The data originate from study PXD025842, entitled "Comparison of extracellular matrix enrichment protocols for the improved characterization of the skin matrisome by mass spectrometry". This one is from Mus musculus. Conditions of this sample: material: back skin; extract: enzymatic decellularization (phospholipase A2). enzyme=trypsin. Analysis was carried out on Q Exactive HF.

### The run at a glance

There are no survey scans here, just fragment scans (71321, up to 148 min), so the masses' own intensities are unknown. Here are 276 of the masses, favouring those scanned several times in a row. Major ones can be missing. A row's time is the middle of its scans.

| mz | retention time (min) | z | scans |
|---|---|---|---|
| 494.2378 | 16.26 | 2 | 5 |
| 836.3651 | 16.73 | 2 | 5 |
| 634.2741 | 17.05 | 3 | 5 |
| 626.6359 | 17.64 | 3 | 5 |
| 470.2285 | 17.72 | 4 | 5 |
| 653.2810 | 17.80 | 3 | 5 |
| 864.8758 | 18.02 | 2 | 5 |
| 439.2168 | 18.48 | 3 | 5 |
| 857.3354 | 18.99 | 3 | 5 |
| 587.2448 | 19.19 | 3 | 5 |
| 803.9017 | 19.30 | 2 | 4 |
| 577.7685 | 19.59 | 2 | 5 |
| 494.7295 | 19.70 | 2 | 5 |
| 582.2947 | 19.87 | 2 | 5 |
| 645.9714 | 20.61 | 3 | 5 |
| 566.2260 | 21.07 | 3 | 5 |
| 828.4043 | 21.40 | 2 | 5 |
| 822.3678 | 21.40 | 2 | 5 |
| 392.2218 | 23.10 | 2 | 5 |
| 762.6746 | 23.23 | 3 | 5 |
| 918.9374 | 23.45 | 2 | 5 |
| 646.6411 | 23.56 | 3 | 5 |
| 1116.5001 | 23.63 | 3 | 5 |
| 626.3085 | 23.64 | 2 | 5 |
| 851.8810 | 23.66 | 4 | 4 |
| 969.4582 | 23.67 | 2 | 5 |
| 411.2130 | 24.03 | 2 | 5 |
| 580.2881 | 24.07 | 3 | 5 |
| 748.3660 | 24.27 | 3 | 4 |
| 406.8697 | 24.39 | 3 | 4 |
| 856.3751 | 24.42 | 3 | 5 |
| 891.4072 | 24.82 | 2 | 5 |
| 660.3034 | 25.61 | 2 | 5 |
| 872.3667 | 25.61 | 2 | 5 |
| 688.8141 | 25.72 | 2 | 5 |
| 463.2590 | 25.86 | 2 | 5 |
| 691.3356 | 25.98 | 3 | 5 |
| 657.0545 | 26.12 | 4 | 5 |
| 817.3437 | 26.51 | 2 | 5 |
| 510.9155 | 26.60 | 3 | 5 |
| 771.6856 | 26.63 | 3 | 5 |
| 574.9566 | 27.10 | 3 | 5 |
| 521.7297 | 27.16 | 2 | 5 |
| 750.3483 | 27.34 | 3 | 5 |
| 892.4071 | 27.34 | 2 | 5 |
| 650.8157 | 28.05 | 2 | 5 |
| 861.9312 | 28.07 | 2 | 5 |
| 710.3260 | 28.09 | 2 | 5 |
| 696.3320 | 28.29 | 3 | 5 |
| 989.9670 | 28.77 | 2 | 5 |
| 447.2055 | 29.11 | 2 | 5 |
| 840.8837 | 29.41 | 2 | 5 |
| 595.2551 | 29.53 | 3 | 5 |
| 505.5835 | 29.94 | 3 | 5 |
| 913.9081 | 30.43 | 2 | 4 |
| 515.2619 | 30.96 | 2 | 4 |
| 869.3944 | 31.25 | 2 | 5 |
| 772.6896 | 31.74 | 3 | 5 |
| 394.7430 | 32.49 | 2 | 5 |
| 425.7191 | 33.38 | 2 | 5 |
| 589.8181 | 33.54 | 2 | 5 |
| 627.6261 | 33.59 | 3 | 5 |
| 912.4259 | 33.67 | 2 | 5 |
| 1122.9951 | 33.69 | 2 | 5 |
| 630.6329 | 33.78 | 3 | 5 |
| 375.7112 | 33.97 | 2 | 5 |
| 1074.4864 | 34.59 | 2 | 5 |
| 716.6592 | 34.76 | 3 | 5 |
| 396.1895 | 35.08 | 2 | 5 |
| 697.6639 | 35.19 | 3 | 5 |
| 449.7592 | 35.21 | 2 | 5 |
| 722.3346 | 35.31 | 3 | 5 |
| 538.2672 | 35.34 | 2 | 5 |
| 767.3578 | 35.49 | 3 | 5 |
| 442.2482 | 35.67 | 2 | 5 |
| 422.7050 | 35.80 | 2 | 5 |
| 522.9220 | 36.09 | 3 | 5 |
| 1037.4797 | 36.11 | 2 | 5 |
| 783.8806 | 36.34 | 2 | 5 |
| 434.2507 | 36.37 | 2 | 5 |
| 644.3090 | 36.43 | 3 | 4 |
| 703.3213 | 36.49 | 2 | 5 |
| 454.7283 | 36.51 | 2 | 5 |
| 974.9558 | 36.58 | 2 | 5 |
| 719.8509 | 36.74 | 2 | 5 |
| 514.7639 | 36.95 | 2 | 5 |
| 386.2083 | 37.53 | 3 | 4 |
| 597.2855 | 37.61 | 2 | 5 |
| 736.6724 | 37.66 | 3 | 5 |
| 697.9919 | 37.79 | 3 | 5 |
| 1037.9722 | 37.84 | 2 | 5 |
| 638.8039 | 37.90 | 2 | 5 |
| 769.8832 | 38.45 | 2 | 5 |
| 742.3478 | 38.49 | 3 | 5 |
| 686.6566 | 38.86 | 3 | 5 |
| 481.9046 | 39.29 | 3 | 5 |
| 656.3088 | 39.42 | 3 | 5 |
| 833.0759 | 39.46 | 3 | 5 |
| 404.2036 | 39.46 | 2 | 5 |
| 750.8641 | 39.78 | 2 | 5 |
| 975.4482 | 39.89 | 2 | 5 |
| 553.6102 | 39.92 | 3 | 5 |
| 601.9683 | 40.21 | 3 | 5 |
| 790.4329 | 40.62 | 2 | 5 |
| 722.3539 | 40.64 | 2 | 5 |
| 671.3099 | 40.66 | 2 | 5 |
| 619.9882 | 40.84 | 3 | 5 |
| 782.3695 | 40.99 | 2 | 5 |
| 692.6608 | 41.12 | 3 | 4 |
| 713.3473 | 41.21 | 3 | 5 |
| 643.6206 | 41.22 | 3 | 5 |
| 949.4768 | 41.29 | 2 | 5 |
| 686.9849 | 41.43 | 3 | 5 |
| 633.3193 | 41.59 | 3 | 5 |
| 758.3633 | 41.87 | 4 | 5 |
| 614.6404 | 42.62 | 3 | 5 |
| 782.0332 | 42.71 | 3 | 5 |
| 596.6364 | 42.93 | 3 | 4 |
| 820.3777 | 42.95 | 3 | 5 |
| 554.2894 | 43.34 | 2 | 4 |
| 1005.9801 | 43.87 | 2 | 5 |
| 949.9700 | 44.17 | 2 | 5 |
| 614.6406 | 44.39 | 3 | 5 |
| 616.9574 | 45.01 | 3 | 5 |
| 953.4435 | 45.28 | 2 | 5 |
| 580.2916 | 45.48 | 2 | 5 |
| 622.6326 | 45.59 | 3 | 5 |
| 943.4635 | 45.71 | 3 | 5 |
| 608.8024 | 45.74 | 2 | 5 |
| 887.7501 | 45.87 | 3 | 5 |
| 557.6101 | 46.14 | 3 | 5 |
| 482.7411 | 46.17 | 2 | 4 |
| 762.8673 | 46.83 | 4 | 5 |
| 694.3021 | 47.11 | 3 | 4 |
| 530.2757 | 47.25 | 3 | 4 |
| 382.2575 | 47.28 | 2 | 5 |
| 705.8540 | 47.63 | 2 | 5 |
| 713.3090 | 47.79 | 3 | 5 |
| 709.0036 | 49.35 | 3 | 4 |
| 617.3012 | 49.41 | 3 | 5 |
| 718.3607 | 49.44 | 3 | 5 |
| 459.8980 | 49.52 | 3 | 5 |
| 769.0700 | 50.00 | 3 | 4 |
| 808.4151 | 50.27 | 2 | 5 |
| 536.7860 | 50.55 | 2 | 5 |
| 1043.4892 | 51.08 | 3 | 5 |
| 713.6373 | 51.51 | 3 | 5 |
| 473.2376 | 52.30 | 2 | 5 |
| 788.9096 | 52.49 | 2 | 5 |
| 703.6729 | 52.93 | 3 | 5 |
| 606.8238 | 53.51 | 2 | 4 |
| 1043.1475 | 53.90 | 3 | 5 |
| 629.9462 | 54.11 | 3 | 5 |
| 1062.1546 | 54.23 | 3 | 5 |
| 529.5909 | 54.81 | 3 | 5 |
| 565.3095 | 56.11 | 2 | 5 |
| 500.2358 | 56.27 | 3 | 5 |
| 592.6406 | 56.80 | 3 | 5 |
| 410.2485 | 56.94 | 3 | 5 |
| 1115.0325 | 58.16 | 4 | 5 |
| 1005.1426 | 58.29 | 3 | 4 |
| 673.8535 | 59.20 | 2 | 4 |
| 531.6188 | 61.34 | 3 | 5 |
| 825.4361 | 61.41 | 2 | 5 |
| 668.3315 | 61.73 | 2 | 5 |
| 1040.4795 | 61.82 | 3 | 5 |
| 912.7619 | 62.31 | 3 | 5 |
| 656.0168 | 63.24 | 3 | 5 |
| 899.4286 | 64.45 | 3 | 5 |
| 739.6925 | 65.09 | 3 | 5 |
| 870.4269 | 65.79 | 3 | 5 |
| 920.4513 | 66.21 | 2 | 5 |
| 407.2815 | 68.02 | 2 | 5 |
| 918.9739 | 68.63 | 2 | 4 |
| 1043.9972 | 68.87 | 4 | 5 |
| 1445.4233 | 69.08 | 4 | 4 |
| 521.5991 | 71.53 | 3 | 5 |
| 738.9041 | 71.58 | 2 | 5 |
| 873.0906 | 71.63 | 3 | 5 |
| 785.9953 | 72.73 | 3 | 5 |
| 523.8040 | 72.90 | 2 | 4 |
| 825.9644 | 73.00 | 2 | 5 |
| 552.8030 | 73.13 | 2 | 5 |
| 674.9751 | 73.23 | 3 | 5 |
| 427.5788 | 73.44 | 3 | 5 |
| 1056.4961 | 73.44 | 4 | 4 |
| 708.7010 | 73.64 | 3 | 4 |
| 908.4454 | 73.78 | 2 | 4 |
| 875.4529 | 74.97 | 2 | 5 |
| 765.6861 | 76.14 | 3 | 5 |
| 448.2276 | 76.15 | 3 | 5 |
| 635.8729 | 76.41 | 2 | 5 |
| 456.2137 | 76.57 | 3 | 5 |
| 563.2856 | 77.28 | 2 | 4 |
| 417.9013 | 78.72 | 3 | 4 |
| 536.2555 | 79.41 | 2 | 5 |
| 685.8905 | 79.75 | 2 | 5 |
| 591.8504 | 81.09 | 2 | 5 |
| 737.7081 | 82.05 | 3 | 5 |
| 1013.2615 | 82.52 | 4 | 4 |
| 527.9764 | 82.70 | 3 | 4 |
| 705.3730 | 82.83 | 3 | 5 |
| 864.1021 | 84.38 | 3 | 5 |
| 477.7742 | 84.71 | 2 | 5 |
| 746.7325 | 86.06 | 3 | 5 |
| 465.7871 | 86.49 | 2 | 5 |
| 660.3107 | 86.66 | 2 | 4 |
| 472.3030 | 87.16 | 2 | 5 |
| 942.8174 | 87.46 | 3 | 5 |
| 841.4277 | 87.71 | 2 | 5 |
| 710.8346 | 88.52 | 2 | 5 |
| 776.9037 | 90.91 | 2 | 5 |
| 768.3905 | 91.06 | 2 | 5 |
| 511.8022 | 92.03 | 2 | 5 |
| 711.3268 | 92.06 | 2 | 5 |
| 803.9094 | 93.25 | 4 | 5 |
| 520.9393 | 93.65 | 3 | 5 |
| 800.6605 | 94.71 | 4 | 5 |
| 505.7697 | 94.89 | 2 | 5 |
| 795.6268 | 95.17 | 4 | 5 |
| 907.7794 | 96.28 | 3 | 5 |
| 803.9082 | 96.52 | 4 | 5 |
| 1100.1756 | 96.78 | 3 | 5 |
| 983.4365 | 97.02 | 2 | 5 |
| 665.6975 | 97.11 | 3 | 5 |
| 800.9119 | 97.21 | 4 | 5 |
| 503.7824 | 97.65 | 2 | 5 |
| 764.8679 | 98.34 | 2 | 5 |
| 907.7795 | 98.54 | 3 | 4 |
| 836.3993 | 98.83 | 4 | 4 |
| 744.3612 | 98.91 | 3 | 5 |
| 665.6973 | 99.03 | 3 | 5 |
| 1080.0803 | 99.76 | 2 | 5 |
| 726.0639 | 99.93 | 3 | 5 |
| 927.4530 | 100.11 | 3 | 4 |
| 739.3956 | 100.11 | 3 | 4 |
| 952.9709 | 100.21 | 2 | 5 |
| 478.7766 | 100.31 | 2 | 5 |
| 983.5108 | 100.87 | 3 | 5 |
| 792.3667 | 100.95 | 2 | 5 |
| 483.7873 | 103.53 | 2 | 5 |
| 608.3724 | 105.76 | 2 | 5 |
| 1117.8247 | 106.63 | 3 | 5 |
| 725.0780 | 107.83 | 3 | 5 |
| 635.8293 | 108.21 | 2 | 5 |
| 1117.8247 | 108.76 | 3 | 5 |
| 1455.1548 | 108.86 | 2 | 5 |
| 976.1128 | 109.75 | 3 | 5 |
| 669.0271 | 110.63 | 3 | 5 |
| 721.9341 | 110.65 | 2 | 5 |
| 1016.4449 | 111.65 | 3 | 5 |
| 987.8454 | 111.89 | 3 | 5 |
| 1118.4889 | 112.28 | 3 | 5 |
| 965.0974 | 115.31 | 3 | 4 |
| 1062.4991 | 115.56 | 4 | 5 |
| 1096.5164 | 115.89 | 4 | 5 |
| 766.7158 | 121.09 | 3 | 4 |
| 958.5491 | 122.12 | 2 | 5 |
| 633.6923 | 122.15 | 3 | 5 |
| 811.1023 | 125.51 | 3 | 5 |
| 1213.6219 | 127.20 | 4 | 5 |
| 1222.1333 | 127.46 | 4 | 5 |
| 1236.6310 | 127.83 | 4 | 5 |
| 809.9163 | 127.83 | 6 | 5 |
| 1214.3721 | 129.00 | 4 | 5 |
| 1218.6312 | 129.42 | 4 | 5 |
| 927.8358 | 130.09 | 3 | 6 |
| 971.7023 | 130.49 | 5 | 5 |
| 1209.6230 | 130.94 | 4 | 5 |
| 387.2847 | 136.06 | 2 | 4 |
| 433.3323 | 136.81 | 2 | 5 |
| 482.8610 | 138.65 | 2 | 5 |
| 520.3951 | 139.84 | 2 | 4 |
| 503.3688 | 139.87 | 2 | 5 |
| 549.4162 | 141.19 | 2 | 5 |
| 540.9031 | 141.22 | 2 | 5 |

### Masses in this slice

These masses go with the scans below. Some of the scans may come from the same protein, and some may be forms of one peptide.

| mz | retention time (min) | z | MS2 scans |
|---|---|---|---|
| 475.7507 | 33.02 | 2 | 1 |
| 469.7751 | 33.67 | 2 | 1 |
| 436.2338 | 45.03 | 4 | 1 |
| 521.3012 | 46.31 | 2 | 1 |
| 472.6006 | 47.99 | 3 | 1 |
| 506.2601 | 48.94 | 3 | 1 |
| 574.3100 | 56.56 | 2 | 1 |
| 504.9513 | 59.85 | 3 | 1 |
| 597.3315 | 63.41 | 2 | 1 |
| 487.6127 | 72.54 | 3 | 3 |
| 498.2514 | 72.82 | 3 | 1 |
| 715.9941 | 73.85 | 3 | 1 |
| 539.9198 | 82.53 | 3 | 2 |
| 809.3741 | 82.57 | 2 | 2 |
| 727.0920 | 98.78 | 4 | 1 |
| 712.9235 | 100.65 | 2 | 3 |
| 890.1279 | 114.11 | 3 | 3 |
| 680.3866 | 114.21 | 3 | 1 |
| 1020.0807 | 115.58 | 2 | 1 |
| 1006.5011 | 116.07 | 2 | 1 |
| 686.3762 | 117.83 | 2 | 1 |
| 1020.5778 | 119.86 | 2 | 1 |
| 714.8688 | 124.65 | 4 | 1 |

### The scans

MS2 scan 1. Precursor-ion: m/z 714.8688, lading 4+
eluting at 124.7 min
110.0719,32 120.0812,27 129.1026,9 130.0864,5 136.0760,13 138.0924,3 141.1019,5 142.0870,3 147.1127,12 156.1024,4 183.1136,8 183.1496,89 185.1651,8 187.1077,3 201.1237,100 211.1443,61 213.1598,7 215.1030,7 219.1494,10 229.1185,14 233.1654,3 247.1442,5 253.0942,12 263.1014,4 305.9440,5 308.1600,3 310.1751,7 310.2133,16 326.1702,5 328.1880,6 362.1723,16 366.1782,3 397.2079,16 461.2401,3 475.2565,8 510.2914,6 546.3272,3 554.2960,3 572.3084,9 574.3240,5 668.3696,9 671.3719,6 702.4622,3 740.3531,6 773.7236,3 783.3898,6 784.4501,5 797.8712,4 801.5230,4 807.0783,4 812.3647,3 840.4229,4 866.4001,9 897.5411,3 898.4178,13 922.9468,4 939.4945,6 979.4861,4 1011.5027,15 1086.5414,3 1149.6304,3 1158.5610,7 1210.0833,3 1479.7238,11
Proposed peptides:
1. DLPIVFDVLIHDPSHFLN[Deamidated]DSAISYK - 0.99
Interpreted peaks: 201.12 a2, 183.15 LP-CO internal, 211.14 LP internal, 110.07 imm H, 120.08 imm F, 310.21 PIV internal, 397.21 y3, 362.17 VFD internal, 1011.50 y9, 229.12 b2, 898.42 y8, 136.08 imm Y, 253.09 HD internal, 147.11 y1, 1479.72 y13, 219.15 VF-CO internal, 866.40 y15++, 668.37 y6, 129.10 y1-H2O, 572.31 PIVFD internal, 185.17 IV-CO internal, 475.26 IVFD internal, 1158.56 y10, 215.10 DV internal, 310.18 y2, 213.16 IV internal, 328.19 DVL internal, 740.35 y13++, 671.37 PIVFDV internal, 510.29 y4, 783.39 y7, 130.09 y1-NH3, 326.17 b3, 247.14 VF internal, 263.10 FD internal, 922.95 y16++, 979.49 y17++, 797.87 y14++, 461.24 VFDV internal, 187.11 DV-CO internal, 773.72 y20+++, 308.16 b3-H2O, 1086.54 y19++, 366.18 IHD internal

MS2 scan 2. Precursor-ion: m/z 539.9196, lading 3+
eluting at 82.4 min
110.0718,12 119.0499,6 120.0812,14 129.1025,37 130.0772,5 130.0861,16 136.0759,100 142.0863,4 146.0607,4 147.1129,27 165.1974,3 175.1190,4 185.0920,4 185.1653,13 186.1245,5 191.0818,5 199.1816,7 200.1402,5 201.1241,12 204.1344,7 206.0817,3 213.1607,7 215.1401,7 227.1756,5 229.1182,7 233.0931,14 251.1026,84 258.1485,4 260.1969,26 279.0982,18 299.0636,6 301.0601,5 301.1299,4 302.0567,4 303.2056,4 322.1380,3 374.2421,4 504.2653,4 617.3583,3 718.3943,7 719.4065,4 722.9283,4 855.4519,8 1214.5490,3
Proposed peptides:
1. DYSAYYHTIEDLK - 0.99
Interpreted peaks: 136.08 imm Y, 251.10 a2, 129.10 y1-H2O, 147.11 y1, 260.20 y2, 279.10 b2, 130.09 y1-NH3, 110.07 imm H, 201.12 DL-CO internal, 855.45 y7, 215.14 TI internal, 229.12 DL internal, 718.39 y6, 504.27 y4, 301.13 YH internal, 322.14 YSA internal, 617.36 y5

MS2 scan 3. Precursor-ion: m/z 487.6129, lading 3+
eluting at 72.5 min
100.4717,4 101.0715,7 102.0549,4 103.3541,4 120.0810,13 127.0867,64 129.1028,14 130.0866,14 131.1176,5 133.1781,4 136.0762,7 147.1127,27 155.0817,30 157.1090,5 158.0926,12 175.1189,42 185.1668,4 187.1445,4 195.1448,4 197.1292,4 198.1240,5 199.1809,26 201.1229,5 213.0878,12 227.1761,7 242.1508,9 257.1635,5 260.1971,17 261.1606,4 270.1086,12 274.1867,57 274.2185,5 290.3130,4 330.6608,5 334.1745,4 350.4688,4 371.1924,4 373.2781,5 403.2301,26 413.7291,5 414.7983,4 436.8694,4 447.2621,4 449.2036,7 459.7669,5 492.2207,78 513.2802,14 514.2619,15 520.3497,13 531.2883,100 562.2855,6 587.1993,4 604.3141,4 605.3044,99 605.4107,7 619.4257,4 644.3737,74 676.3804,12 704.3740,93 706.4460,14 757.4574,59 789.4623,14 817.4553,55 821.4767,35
Proposed peptides:
1. ILFIGC[Carbamidomethyl]ITAPTVR - 0.70
Interpreted peaks: 704.37 b6, 644.37 y6, 757.46 y7, 274.19 y2, 817.46 b7, 175.12 y1, 199.18 a2, 120.08 imm F, 676.38 a6, 158.09 y1-NH3, 227.18 b2, 257.16 y2-NH3, 157.11 y1-H2O, 371.19 TAPT internal

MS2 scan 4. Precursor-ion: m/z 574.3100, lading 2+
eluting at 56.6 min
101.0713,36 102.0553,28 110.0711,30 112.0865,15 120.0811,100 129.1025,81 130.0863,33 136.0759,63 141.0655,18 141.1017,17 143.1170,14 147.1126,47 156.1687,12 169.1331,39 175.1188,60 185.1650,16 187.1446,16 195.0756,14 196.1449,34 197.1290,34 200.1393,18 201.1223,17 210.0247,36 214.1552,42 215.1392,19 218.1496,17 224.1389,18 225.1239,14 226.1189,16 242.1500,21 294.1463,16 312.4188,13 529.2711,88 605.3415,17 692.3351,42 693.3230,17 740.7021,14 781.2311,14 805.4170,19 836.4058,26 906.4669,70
Proposed peptides:
1. QLTLYPGAER - 0.99
Interpreted peaks: 529.27 y5, 906.47 y8, 136.08 imm Y, 175.12 y1, 692.34 y6, 214.16 a2, 101.07 a1, 102.06 imm E, 242.15 b2, 805.42 y7, 224.14 b2-H2O, 226.12 PGA internal, 112.09 imm R-NH3, 225.12 b2-NH3

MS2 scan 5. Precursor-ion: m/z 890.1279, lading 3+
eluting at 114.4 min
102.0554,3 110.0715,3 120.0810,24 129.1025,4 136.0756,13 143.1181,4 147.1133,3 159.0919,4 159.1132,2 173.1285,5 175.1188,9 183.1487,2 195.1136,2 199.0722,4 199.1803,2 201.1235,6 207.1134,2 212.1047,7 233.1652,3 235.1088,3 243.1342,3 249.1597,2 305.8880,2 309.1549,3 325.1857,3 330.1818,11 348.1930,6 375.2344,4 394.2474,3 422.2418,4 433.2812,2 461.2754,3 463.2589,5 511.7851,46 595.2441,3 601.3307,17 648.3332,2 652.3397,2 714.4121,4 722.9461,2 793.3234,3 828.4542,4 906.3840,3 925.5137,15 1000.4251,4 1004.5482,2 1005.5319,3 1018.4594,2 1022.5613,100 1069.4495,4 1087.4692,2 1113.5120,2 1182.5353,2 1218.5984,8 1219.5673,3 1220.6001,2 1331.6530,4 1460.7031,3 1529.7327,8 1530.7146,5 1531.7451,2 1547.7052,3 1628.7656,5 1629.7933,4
Proposed peptides:
1. LSFLYLDHNDLESVPPNLPESLR - 0.99
Interpreted peaks: 1022.56 y9, 511.79 y9++, 120.08 imm F, 601.33 y5, 925.51 y8, 136.08 imm Y, 330.18 b3-H2O, 175.12 y1, 1529.73 b13-H2O, 212.10 PN internal, 201.12 b2, 348.19 b3, 173.13 a2, 463.26 y8++, 1530.71 b13-NH3, 422.24 PPNL internal, 375.23 y3, 1331.65 b11, 828.45 y7, 714.41 y6, 110.07 imm H, 461.28 b4, 309.15 PPN internal, 102.06 imm E, 1005.53 y9-NH3, 325.19 PNL internal, 243.13 LE internal, 235.11 SF internal, 1460.70 b12, 207.11 SF-CO internal, 433.28 a4, 1004.55 y9-H2O, 648.33 PPNLPE internal, 195.11 PP internal

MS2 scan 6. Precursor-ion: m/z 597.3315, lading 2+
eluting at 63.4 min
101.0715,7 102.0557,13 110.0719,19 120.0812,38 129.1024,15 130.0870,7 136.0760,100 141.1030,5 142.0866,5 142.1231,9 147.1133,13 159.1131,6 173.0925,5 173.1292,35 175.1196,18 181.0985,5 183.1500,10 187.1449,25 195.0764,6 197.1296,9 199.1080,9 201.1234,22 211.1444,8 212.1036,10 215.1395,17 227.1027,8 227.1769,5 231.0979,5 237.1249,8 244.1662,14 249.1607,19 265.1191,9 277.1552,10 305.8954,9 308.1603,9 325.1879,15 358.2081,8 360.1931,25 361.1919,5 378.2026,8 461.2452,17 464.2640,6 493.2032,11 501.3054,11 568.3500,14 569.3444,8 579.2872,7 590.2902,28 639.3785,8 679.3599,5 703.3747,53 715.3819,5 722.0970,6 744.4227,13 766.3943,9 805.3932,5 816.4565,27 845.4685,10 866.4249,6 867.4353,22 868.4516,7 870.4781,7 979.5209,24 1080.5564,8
Proposed peptides:
1. LTYLLETQGR - 0.99
Interpreted peaks: 136.08 imm Y, 703.37 y6, 590.29 y5, 816.46 y7, 187.14 a2, 979.52 y8, 249.16 YL-CO internal, 175.12 y1, 215.14 b2, 461.25 y4, 102.06 imm E, 277.16 YL internal, 197.13 b2-H2O, 265.12 TY internal, 237.12 TY-CO internal, 378.20 b3, 1080.56 y9, 101.07 imm Q, 231.10 ET internal, 227.18 LL internal

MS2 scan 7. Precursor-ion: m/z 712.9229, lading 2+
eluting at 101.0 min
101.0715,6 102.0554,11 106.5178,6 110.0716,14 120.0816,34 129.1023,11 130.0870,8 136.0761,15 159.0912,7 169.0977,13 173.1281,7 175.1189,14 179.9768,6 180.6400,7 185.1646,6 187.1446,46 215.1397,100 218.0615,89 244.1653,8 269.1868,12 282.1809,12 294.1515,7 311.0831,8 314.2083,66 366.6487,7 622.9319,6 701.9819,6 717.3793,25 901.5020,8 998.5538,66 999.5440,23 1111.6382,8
Proposed peptides:
1. TLVLPALPLSSADK - 0.90
Interpreted peaks: 215.14 b2, 998.55 y10, 314.21 b3, 187.14 a2, 717.38 y7, 169.10 PA internal, 282.18 LPA internal, 129.10 y1-H2O, 130.09 y1-NH3, 1111.64 y11, 901.50 y9

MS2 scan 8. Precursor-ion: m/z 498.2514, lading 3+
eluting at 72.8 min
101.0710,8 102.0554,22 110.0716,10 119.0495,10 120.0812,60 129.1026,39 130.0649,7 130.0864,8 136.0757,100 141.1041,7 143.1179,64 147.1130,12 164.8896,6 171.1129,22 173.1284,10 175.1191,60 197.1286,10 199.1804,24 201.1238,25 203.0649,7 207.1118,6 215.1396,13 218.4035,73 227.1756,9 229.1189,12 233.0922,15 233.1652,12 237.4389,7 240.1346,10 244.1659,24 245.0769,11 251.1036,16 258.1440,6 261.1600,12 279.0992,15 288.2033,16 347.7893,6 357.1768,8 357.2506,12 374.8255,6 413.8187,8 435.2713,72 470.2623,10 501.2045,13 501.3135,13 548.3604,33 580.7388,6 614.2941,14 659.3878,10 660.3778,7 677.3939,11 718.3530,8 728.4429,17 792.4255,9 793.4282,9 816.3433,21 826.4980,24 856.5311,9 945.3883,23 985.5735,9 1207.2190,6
Proposed peptides:
1. NDRN[Deamidated]LSDEIFLR - 0.50
2. N[Deamidated]DRNLSDEIFLR - 0.50
The fragments leave the site open.
Interpreted peaks (top candidate): 435.27 y3, 120.08 imm F, 175.12 y1, 548.36 y4, 945.39 b8, 102.06 imm E, 816.34 b7, 288.20 y2, 251.10 b4++, 614.29 b5, 501.20 b4, 677.39 y5, 659.39 y5-H2O, 792.43 y6, 660.38 y5-NH3

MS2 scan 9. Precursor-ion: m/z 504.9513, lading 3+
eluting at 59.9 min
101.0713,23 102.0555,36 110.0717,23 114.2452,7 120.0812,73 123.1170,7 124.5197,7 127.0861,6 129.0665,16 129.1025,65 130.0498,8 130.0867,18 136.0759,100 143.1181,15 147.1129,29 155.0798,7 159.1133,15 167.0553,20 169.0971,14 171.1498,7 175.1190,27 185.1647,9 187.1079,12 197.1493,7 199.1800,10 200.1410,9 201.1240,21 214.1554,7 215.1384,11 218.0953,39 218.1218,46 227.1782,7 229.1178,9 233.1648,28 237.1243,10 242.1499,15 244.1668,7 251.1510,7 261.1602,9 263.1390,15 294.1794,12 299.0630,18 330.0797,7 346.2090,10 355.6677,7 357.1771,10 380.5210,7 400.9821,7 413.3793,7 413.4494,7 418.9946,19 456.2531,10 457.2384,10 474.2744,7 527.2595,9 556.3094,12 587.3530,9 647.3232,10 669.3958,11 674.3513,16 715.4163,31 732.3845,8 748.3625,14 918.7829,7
Proposed peptides:
1. AKLDQLEGALQQAK - 0.99
Interpreted peaks: 129.10 y1-H2O, 102.06 imm E, 715.42 y7, 147.11 y1, 101.07 imm Q, 201.12 y2-NH3, 130.09 y1-NH3, 556.31 b5, 294.18 y5++, 669.40 b6, 346.21 y3, 457.24 y4-NH3, 587.35 y5, 200.14 b2, 474.27 y4

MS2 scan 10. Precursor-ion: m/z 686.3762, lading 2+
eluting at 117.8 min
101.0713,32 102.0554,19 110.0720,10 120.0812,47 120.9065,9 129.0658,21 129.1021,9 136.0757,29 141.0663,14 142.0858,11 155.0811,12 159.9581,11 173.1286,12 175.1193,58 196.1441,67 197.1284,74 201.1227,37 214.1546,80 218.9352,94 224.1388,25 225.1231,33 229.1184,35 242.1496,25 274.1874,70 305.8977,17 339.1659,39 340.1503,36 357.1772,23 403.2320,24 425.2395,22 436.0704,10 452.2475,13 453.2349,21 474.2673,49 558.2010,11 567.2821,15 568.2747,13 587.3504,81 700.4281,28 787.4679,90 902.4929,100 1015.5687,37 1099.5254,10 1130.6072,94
Proposed peptides:
1. QLDLDSILAEVR - 0.99
Interpreted peaks: 902.49 y8, 1130.61 y10, 787.47 y7, 587.35 y5, 214.15 a2, 274.19 y2, 175.12 y1, 474.27 y4, 339.17 b3-H2O, 1015.57 y9, 201.12 SI internal, 340.15 b3-NH3, 229.12 LD internal, 225.12 b2-NH3, 101.07 a1, 700.43 y6, 224.14 b2-H2O, 242.15 b2, 403.23 y3, 357.18 b3, 453.23 b4-NH3, 102.06 imm E, 567.28 b5-H2O, 452.25 b4-H2O, 173.13 SI-CO internal

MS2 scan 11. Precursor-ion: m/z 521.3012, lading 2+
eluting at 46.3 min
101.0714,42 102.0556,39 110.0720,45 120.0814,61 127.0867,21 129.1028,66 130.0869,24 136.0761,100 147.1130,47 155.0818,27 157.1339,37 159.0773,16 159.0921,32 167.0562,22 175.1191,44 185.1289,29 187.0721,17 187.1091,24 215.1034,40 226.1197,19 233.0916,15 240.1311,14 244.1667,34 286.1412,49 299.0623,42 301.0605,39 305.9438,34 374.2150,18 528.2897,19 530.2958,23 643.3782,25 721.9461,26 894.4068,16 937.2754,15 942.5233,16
Proposed peptides:
1. VDALLSAQPK - 0.99
Interpreted peaks: 129.10 y1-H2O, 286.14 b3, 147.11 y1, 101.07 imm Q, 215.10 b2, 244.17 y2, 643.38 y6, 130.09 y1-NH3, 187.11 a2, 530.30 y5, 942.52 y9

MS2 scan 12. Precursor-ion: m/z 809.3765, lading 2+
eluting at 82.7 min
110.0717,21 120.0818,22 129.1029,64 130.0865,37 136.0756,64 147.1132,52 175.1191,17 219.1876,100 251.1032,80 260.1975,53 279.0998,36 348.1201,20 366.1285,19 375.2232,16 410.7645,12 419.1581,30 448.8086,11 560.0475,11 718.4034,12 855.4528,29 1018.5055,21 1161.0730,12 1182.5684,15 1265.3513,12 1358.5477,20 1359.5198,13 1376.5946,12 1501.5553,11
The same neutral mass as scan 2, in a different charge state and at about the same time. The peaks in common include that scan's b2, y1, y2, y6 and y7.
Proposed peptides:
1. DYSAYYHTIEDLK - 0.99
Interpreted peaks: 251.10 a2, 129.10 y1-H2O, 136.08 imm Y, 260.20 y2, 147.11 y1, 130.09 y1-NH3, 279.10 b2, 419.16 b4-H2O, 855.45 y7, 1018.51 y8, 110.07 imm H, 348.12 b3-H2O, 1358.55 b11, 366.13 b3, 375.22 y3, 718.40 y6

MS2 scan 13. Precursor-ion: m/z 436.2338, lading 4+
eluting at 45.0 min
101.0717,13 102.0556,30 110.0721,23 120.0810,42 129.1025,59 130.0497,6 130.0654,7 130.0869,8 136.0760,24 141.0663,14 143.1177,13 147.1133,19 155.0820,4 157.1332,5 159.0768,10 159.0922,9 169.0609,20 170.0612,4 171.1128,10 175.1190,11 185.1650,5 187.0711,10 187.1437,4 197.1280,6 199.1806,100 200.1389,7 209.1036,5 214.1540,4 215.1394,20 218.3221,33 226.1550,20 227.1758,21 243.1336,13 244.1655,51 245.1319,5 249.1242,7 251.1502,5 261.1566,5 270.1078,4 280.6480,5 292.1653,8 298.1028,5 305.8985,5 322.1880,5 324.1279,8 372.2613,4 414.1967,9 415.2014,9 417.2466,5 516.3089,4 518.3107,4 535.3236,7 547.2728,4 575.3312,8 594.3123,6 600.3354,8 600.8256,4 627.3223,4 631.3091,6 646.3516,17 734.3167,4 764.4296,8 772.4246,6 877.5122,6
Proposed peptides:
1. LLEGEDAHLTQYKPK - 0.99
Interpreted peaks: 199.18 a2, 129.10 y1-H2O, 244.17 y2, 102.06 imm E, 136.08 imm Y, 110.07 imm H, 227.18 b2, 226.16 y2-H2O, 147.11 y1, 646.35 y5-NH3, 101.07 imm Q, 130.09 y1-NH3, 324.13 DAH internal, 764.43 y6, 535.32 y4, 877.51 y7, 322.19 AHL internal, 600.83 y10++, 372.26 y3

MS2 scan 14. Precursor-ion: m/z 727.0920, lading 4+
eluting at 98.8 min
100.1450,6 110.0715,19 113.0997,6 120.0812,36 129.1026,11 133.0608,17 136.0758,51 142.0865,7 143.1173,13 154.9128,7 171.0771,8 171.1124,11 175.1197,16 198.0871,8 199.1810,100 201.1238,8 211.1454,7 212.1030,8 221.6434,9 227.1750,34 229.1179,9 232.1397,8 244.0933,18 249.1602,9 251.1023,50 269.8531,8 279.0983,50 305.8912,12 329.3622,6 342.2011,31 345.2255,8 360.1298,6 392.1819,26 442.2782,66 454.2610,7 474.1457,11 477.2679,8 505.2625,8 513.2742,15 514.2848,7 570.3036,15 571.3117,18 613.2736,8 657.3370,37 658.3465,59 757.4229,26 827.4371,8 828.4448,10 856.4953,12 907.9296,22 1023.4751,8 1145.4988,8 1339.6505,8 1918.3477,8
Proposed peptides: no confident match

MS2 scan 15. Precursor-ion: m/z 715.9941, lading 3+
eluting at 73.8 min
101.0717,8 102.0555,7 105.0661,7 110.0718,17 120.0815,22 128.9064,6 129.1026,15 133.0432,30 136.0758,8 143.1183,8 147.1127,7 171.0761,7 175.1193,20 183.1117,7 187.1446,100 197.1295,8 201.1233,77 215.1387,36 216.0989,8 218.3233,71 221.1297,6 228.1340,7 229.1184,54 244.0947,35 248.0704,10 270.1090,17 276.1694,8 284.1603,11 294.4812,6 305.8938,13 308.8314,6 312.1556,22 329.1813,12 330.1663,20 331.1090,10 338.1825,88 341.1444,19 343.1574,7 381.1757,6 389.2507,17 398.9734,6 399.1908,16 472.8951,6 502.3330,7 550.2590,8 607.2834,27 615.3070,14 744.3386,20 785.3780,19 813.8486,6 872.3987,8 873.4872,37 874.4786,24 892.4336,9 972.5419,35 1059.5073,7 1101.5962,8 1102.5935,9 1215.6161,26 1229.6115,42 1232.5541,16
Proposed peptides:
1. N[Deamidated]LTSC[Carbamidomethyl]PDGAPFIQHGPDYR - 0.90
Interpreted peaks: 187.14 LT-CO internal, 338.18 y2, 201.12 a2, 229.12 b2, 1229.61 y10, 215.14 LT internal, 244.09 DGA internal, 133.04 imm C(cam), 607.28 y5, 312.16 b3-H2O, 120.08 imm F, 744.34 y6, 175.12 y1, 330.17 b3, 341.14 PDGA internal, 785.38 y14++, 270.11 PDG internal, 110.07 imm H, 399.19 b4-H2O, 615.31 y10++, 248.07 SC[Carbamidomethyl] internal, 197.13 LT-H2O internal, 101.07 imm Q, 136.08 imm Y, 872.40 y7, 550.26 y4

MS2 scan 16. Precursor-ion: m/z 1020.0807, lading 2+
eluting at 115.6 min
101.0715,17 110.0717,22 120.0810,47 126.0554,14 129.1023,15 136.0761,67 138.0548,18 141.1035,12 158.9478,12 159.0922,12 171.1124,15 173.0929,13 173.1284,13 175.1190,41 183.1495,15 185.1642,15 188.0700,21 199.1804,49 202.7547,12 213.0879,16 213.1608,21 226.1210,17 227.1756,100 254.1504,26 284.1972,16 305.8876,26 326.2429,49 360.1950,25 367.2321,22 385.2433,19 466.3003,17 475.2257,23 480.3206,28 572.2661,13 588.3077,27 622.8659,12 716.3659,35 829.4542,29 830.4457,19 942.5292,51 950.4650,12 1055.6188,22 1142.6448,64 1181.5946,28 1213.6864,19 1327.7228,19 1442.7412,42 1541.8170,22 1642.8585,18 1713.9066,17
Proposed peptides:
1. ILVATVDNASILLQIDNAR - 0.99
Interpreted peaks: 227.18 b2, 1142.64 y10, 942.53 y8, 199.18 a2, 326.24 b3, 1442.74 y13, 175.12 y1, 716.37 y6, 829.45 y7, 480.32 b5-H2O, 588.31 y5, 360.20 y3, 475.23 y4, 1055.62 y9, 1541.82 y14, 213.16 LV internal, 1213.69 y11, 385.24 LVAT internal, 1327.72 y12, 1642.86 y15, 1713.91 y16, 101.07 imm Q, 284.20 LVA internal, 171.11 VA internal, 185.16 LV-CO internal, 173.09 AT internal

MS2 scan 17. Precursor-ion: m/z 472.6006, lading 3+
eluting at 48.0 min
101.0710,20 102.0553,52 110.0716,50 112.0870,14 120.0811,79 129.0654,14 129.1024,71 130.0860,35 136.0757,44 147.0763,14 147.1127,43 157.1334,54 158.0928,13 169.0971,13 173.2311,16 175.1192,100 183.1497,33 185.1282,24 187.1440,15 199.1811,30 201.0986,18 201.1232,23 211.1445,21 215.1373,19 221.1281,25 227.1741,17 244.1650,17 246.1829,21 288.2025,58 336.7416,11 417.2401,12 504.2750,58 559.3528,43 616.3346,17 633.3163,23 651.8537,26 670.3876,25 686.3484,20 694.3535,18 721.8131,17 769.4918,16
Proposed peptides:
1. LAIRESIESEIR - 0.99
Interpreted peaks: 175.12 y1, 288.20 y2, 504.28 y4, 157.13 a2, 102.06 imm E, 651.85 y11++, 670.39 b6, 185.13 b2, 633.32 y5, 616.33 y10++, 112.09 imm R-NH3, 158.09 y1-NH3, 417.24 y3

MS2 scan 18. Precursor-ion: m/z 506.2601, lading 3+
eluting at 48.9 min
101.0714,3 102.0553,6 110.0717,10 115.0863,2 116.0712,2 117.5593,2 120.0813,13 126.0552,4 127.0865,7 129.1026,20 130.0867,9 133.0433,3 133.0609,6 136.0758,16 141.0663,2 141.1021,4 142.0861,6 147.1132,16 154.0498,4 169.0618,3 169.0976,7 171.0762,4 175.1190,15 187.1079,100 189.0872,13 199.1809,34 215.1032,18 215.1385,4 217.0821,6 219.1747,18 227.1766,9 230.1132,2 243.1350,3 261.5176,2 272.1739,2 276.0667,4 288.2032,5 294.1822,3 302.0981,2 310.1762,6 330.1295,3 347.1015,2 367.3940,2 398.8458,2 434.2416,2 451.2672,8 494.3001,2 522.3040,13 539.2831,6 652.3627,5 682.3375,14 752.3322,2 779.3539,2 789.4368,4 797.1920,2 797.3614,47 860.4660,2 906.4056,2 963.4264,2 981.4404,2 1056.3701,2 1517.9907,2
Compared with scan 13, this peptide measures about 225.15 Da lighter. The peaks in common include that scan's b2 and y1. Shifted by that mass: scan 13's y4 to 310.18 (y2 here), y6 to 539.28 (y4 here), y7 to 652.36 (y5 here).
Proposed peptides:
1. LLEGEDAHLTQYK - 0.99
Interpreted peaks: 199.18 a2, 129.10 y1-H2O, 136.08 imm Y, 147.11 y1, 110.07 imm H, 130.09 y1-NH3, 227.18 b2, 310.18 y2, 102.06 imm E, 539.28 y4, 652.36 y5, 789.44 y6, 101.07 imm Q, 860.47 y7, 302.10 GED internal
Probable co-eluting peptide: DVDC[Carbamidomethyl]AYLR, charge 2, m/z 506.23; its peaks: 175.12 y1, 215.10 b2, 288.20 y2, 330.13 b3, 451.27 y3, 522.30 y4, 682.34 y5, 797.36 y6

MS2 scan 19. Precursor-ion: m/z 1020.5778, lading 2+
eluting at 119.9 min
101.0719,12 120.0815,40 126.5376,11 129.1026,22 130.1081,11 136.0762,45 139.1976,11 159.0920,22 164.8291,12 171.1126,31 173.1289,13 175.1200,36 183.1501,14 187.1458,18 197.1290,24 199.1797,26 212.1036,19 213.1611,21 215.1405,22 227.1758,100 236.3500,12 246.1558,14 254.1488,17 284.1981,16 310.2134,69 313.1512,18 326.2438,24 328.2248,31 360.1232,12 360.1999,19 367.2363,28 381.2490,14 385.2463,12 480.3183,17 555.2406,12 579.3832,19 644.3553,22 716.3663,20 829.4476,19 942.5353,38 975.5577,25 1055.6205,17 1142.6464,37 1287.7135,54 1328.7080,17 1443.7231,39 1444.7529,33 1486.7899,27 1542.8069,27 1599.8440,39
Compared with scan 16, the neutral mass is about 0.99 Da heavier. Shared peaks include that scan's b3, y1, y3, y6, y7, y8, y9 and y10. Shifted by that mass: scan 16's y12 to 1328.71, y13 to 1443.72, y14 to 1542.81.
Proposed peptides:
1. ILVATVDN[Deamidated]ASILLQIDNAR - 0.85
Interpreted peaks: 227.18 b2, 1443.72 y13, 942.54 y8, 1142.65 y10, 175.12 y1, 1542.81 y14, 199.18 a2, 326.24 b3, 716.37 y6, 579.38 b6-H2O, 360.20 y3, 829.45 y7, 1328.71 y12, 1055.62 y9, 480.32 b5-H2O, 284.20 LVA internal, 246.16 y2, 385.25 LVAT internal, 101.07 imm Q

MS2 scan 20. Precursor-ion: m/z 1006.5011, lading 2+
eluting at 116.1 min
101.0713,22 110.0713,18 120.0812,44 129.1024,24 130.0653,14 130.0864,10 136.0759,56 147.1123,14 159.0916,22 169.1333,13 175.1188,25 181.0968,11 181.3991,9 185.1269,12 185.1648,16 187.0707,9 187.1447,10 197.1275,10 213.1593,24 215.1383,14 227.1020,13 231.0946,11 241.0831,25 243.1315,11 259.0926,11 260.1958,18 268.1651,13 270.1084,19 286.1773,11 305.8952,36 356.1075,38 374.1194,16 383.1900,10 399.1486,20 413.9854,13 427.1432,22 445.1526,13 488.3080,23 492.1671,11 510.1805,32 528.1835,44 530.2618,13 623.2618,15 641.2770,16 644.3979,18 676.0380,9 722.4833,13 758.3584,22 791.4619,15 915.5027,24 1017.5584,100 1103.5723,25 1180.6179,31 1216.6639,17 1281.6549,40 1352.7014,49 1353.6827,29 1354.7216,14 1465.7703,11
Proposed peptides:
1. EEN[Deamidated]ATIATYPEFGVLDLK selected as M+1 - 0.90
Interpreted peaks: 1017.56 y9, 136.08 imm Y, 1352.70 y12, 528.18 b5-H2O, 120.08 imm F, 1281.65 y11, 356.11 b3-H2O, 1180.62 y10, 241.08 b2-H2O, 129.10 y1-H2O, 213.16 VL internal, 488.31 y4, 427.14 b4-H2O, 260.20 y2, 644.40 y6, 185.16 VL-CO internal, 641.28 b6-H2O, 374.12 b3, 791.46 y7, 215.14 TI internal, 147.11 y1, 268.17 ATI-H2O internal, 445.15 b4, 227.10 PE internal, 530.26 PEFGV internal, 185.13 IA internal, 1465.77 y13, 231.09 a2, 286.18 ATI internal, 259.09 b2, 197.13 TI-H2O internal, 130.09 y1-NH3, 187.14 TI-CO internal, 187.07 N[Deamidated]A internal

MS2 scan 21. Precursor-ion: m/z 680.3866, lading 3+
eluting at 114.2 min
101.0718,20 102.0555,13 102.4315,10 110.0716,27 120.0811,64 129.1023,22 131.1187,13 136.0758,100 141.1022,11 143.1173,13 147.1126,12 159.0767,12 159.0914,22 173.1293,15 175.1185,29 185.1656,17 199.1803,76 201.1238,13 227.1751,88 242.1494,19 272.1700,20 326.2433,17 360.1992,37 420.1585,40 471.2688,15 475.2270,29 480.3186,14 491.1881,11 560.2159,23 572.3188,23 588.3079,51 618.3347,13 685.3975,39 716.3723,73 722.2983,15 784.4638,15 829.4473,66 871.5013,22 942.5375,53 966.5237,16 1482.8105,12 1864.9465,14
Same neutral mass as scan 16, in a different charge state. The peaks in common include that scan's b3, y1, y3, y4, y5, y6, y7 and y8.
Proposed peptides:
1. ILVATVDNASILLQIDNAR - 0.99
Interpreted peaks: 227.18 b2, 199.18 a2, 716.37 y6, 829.45 y7, 942.54 y8, 588.31 y5, 360.20 y3, 475.23 y4, 175.12 y1, 101.07 imm Q, 242.15 LQ internal, 326.24 b3, 966.52 b10-H2O, 173.13 TV-CO internal, 480.32 b5-H2O, 201.12 TV internal, 159.08 AS internal

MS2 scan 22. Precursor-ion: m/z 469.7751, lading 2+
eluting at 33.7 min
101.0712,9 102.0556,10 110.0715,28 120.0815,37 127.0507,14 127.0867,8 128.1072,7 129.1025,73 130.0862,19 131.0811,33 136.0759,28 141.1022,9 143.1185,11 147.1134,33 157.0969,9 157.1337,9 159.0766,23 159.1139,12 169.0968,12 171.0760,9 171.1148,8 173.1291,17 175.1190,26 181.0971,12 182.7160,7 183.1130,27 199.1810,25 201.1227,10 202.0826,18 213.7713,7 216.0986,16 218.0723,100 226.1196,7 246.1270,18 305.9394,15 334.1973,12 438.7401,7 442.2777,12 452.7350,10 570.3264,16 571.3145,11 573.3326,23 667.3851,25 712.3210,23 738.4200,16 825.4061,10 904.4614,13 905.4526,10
Proposed peptides:
1. VTAPPNALR - 0.95
Interpreted peaks: 183.11 b2-H2O, 175.12 y1, 667.39 y6, 173.13 a2, 570.33 y5, 738.42 y7, 334.20 y6++, 201.12 b2

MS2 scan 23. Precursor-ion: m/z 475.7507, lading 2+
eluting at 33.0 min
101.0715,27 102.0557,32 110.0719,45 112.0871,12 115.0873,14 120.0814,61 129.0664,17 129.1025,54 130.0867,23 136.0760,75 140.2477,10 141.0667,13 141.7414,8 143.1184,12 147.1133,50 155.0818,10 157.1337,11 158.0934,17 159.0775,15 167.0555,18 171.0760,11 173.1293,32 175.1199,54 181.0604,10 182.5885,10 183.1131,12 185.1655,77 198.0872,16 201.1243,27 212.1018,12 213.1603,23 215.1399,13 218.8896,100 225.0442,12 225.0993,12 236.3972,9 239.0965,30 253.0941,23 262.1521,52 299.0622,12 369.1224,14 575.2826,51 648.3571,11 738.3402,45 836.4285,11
Proposed peptides:
1. VIYPTDSR - 0.65
Interpreted peaks: 185.17 a2, 136.08 imm Y, 175.12 y1, 262.15 y2, 575.28 y5, 738.34 y6, 213.16 b2, 158.09 y1-NH3, 112.09 imm R-NH3

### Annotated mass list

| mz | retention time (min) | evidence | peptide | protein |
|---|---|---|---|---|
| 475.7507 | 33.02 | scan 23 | VIYPTDSR (uncertain) | Slc44a2, if the peptide is right |
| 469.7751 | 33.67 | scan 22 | VTAPPNALR | Siglec1 |
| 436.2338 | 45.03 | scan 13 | LLEGEDAHLTQYKPK | Krt17 (or a close relative) |
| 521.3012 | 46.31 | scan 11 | VDALLSAQPK | Uggt1 |
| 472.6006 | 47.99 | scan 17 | LAIRESIESEIR | Vcp |
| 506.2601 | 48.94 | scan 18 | LLEGEDAHLTQYK | Krt17 (or a close relative) |
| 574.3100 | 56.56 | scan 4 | QLTLYPGAER | Krt72 (or a close relative) |
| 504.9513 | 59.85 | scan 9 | AKLDQLEGALQQAK | Krt72 (or a close relative) |
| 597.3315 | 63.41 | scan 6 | LTYLLETQGR | Siglec1 |
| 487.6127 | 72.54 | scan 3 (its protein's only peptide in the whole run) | ILFIGC[Carbamidomethyl]ITAPTVR (uncertain) | Ptdss1, if the peptide is right (rests on one peptide) |
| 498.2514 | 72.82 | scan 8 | NDRN[Deamidated]LSDEIFLR (site uncertain) | Gpnmb |
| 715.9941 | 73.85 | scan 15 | N[Deamidated]LTSC[Carbamidomethyl]PDGAPFIQHGPDYR | Atp1b3 |
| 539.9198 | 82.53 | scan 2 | DYSAYYHTIEDLK | Krt17 (or a close relative) |
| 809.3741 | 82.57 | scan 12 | DYSAYYHTIEDLK | Krt17 (or a close relative) |
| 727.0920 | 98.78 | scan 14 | unknown | - |
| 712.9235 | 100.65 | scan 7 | TLVLPALPLSSADK | Cd109 |
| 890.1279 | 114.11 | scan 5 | LSFLYLDHNDLESVPPNLPESLR | Ogn |
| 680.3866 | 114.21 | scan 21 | ILVATVDNASILLQIDNAR | Krt17 (or a close relative) |
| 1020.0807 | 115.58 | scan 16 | ILVATVDNASILLQIDNAR | Krt17 (or a close relative) |
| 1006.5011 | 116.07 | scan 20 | EEN[Deamidated]ATIATYPEFGVLDLK selected as M+1 | Atp1b3 |
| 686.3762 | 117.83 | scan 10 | QLDLDSILAEVR | Krt72 (or a close relative) |
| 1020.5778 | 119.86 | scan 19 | ILVATVDN[Deamidated]ASILLQIDNAR | Krt17 (or a close relative) |
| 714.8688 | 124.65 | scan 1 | DLPIVFDVLIHDPSHFLN[Deamidated]DSAISYK | Gpnmb |

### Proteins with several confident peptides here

- Scans 1 and 8: 2 peptides of Transmembrane glycoprotein NMB (Gpnmb, Q99P91). These scans cover residues 246-282 of its 574 residues.
- Scans 2, 12, 13, 16, 18, 19 and 21: 4 peptides of Keratin, type I cytoskeletal 17 (Krt17, Q9QWL7). These scans cover residues 130-142, 145-163 and 387-401 of its 433 residues.
- Scans 4, 9 and 10: 3 peptides of Keratin, type II cytoskeletal 72 (Krt72, Q6IME9). These scans cover residues 4-13, 298-309 and 396-409 of its 520 residues.
- Scans 6 and 22: 2 peptides of Sialoadhesin (Siglec1, Q62230). These scans cover residues 1173-1182 and 1587-1595 of its 1695 residues.
- Scans 15 and 20: 2 peptides of Sodium/potassium-transporting ATPase subunit beta-3 (Atp1b3, P97370). These scans cover residues 124-142 and 195-212 of its 278 residues.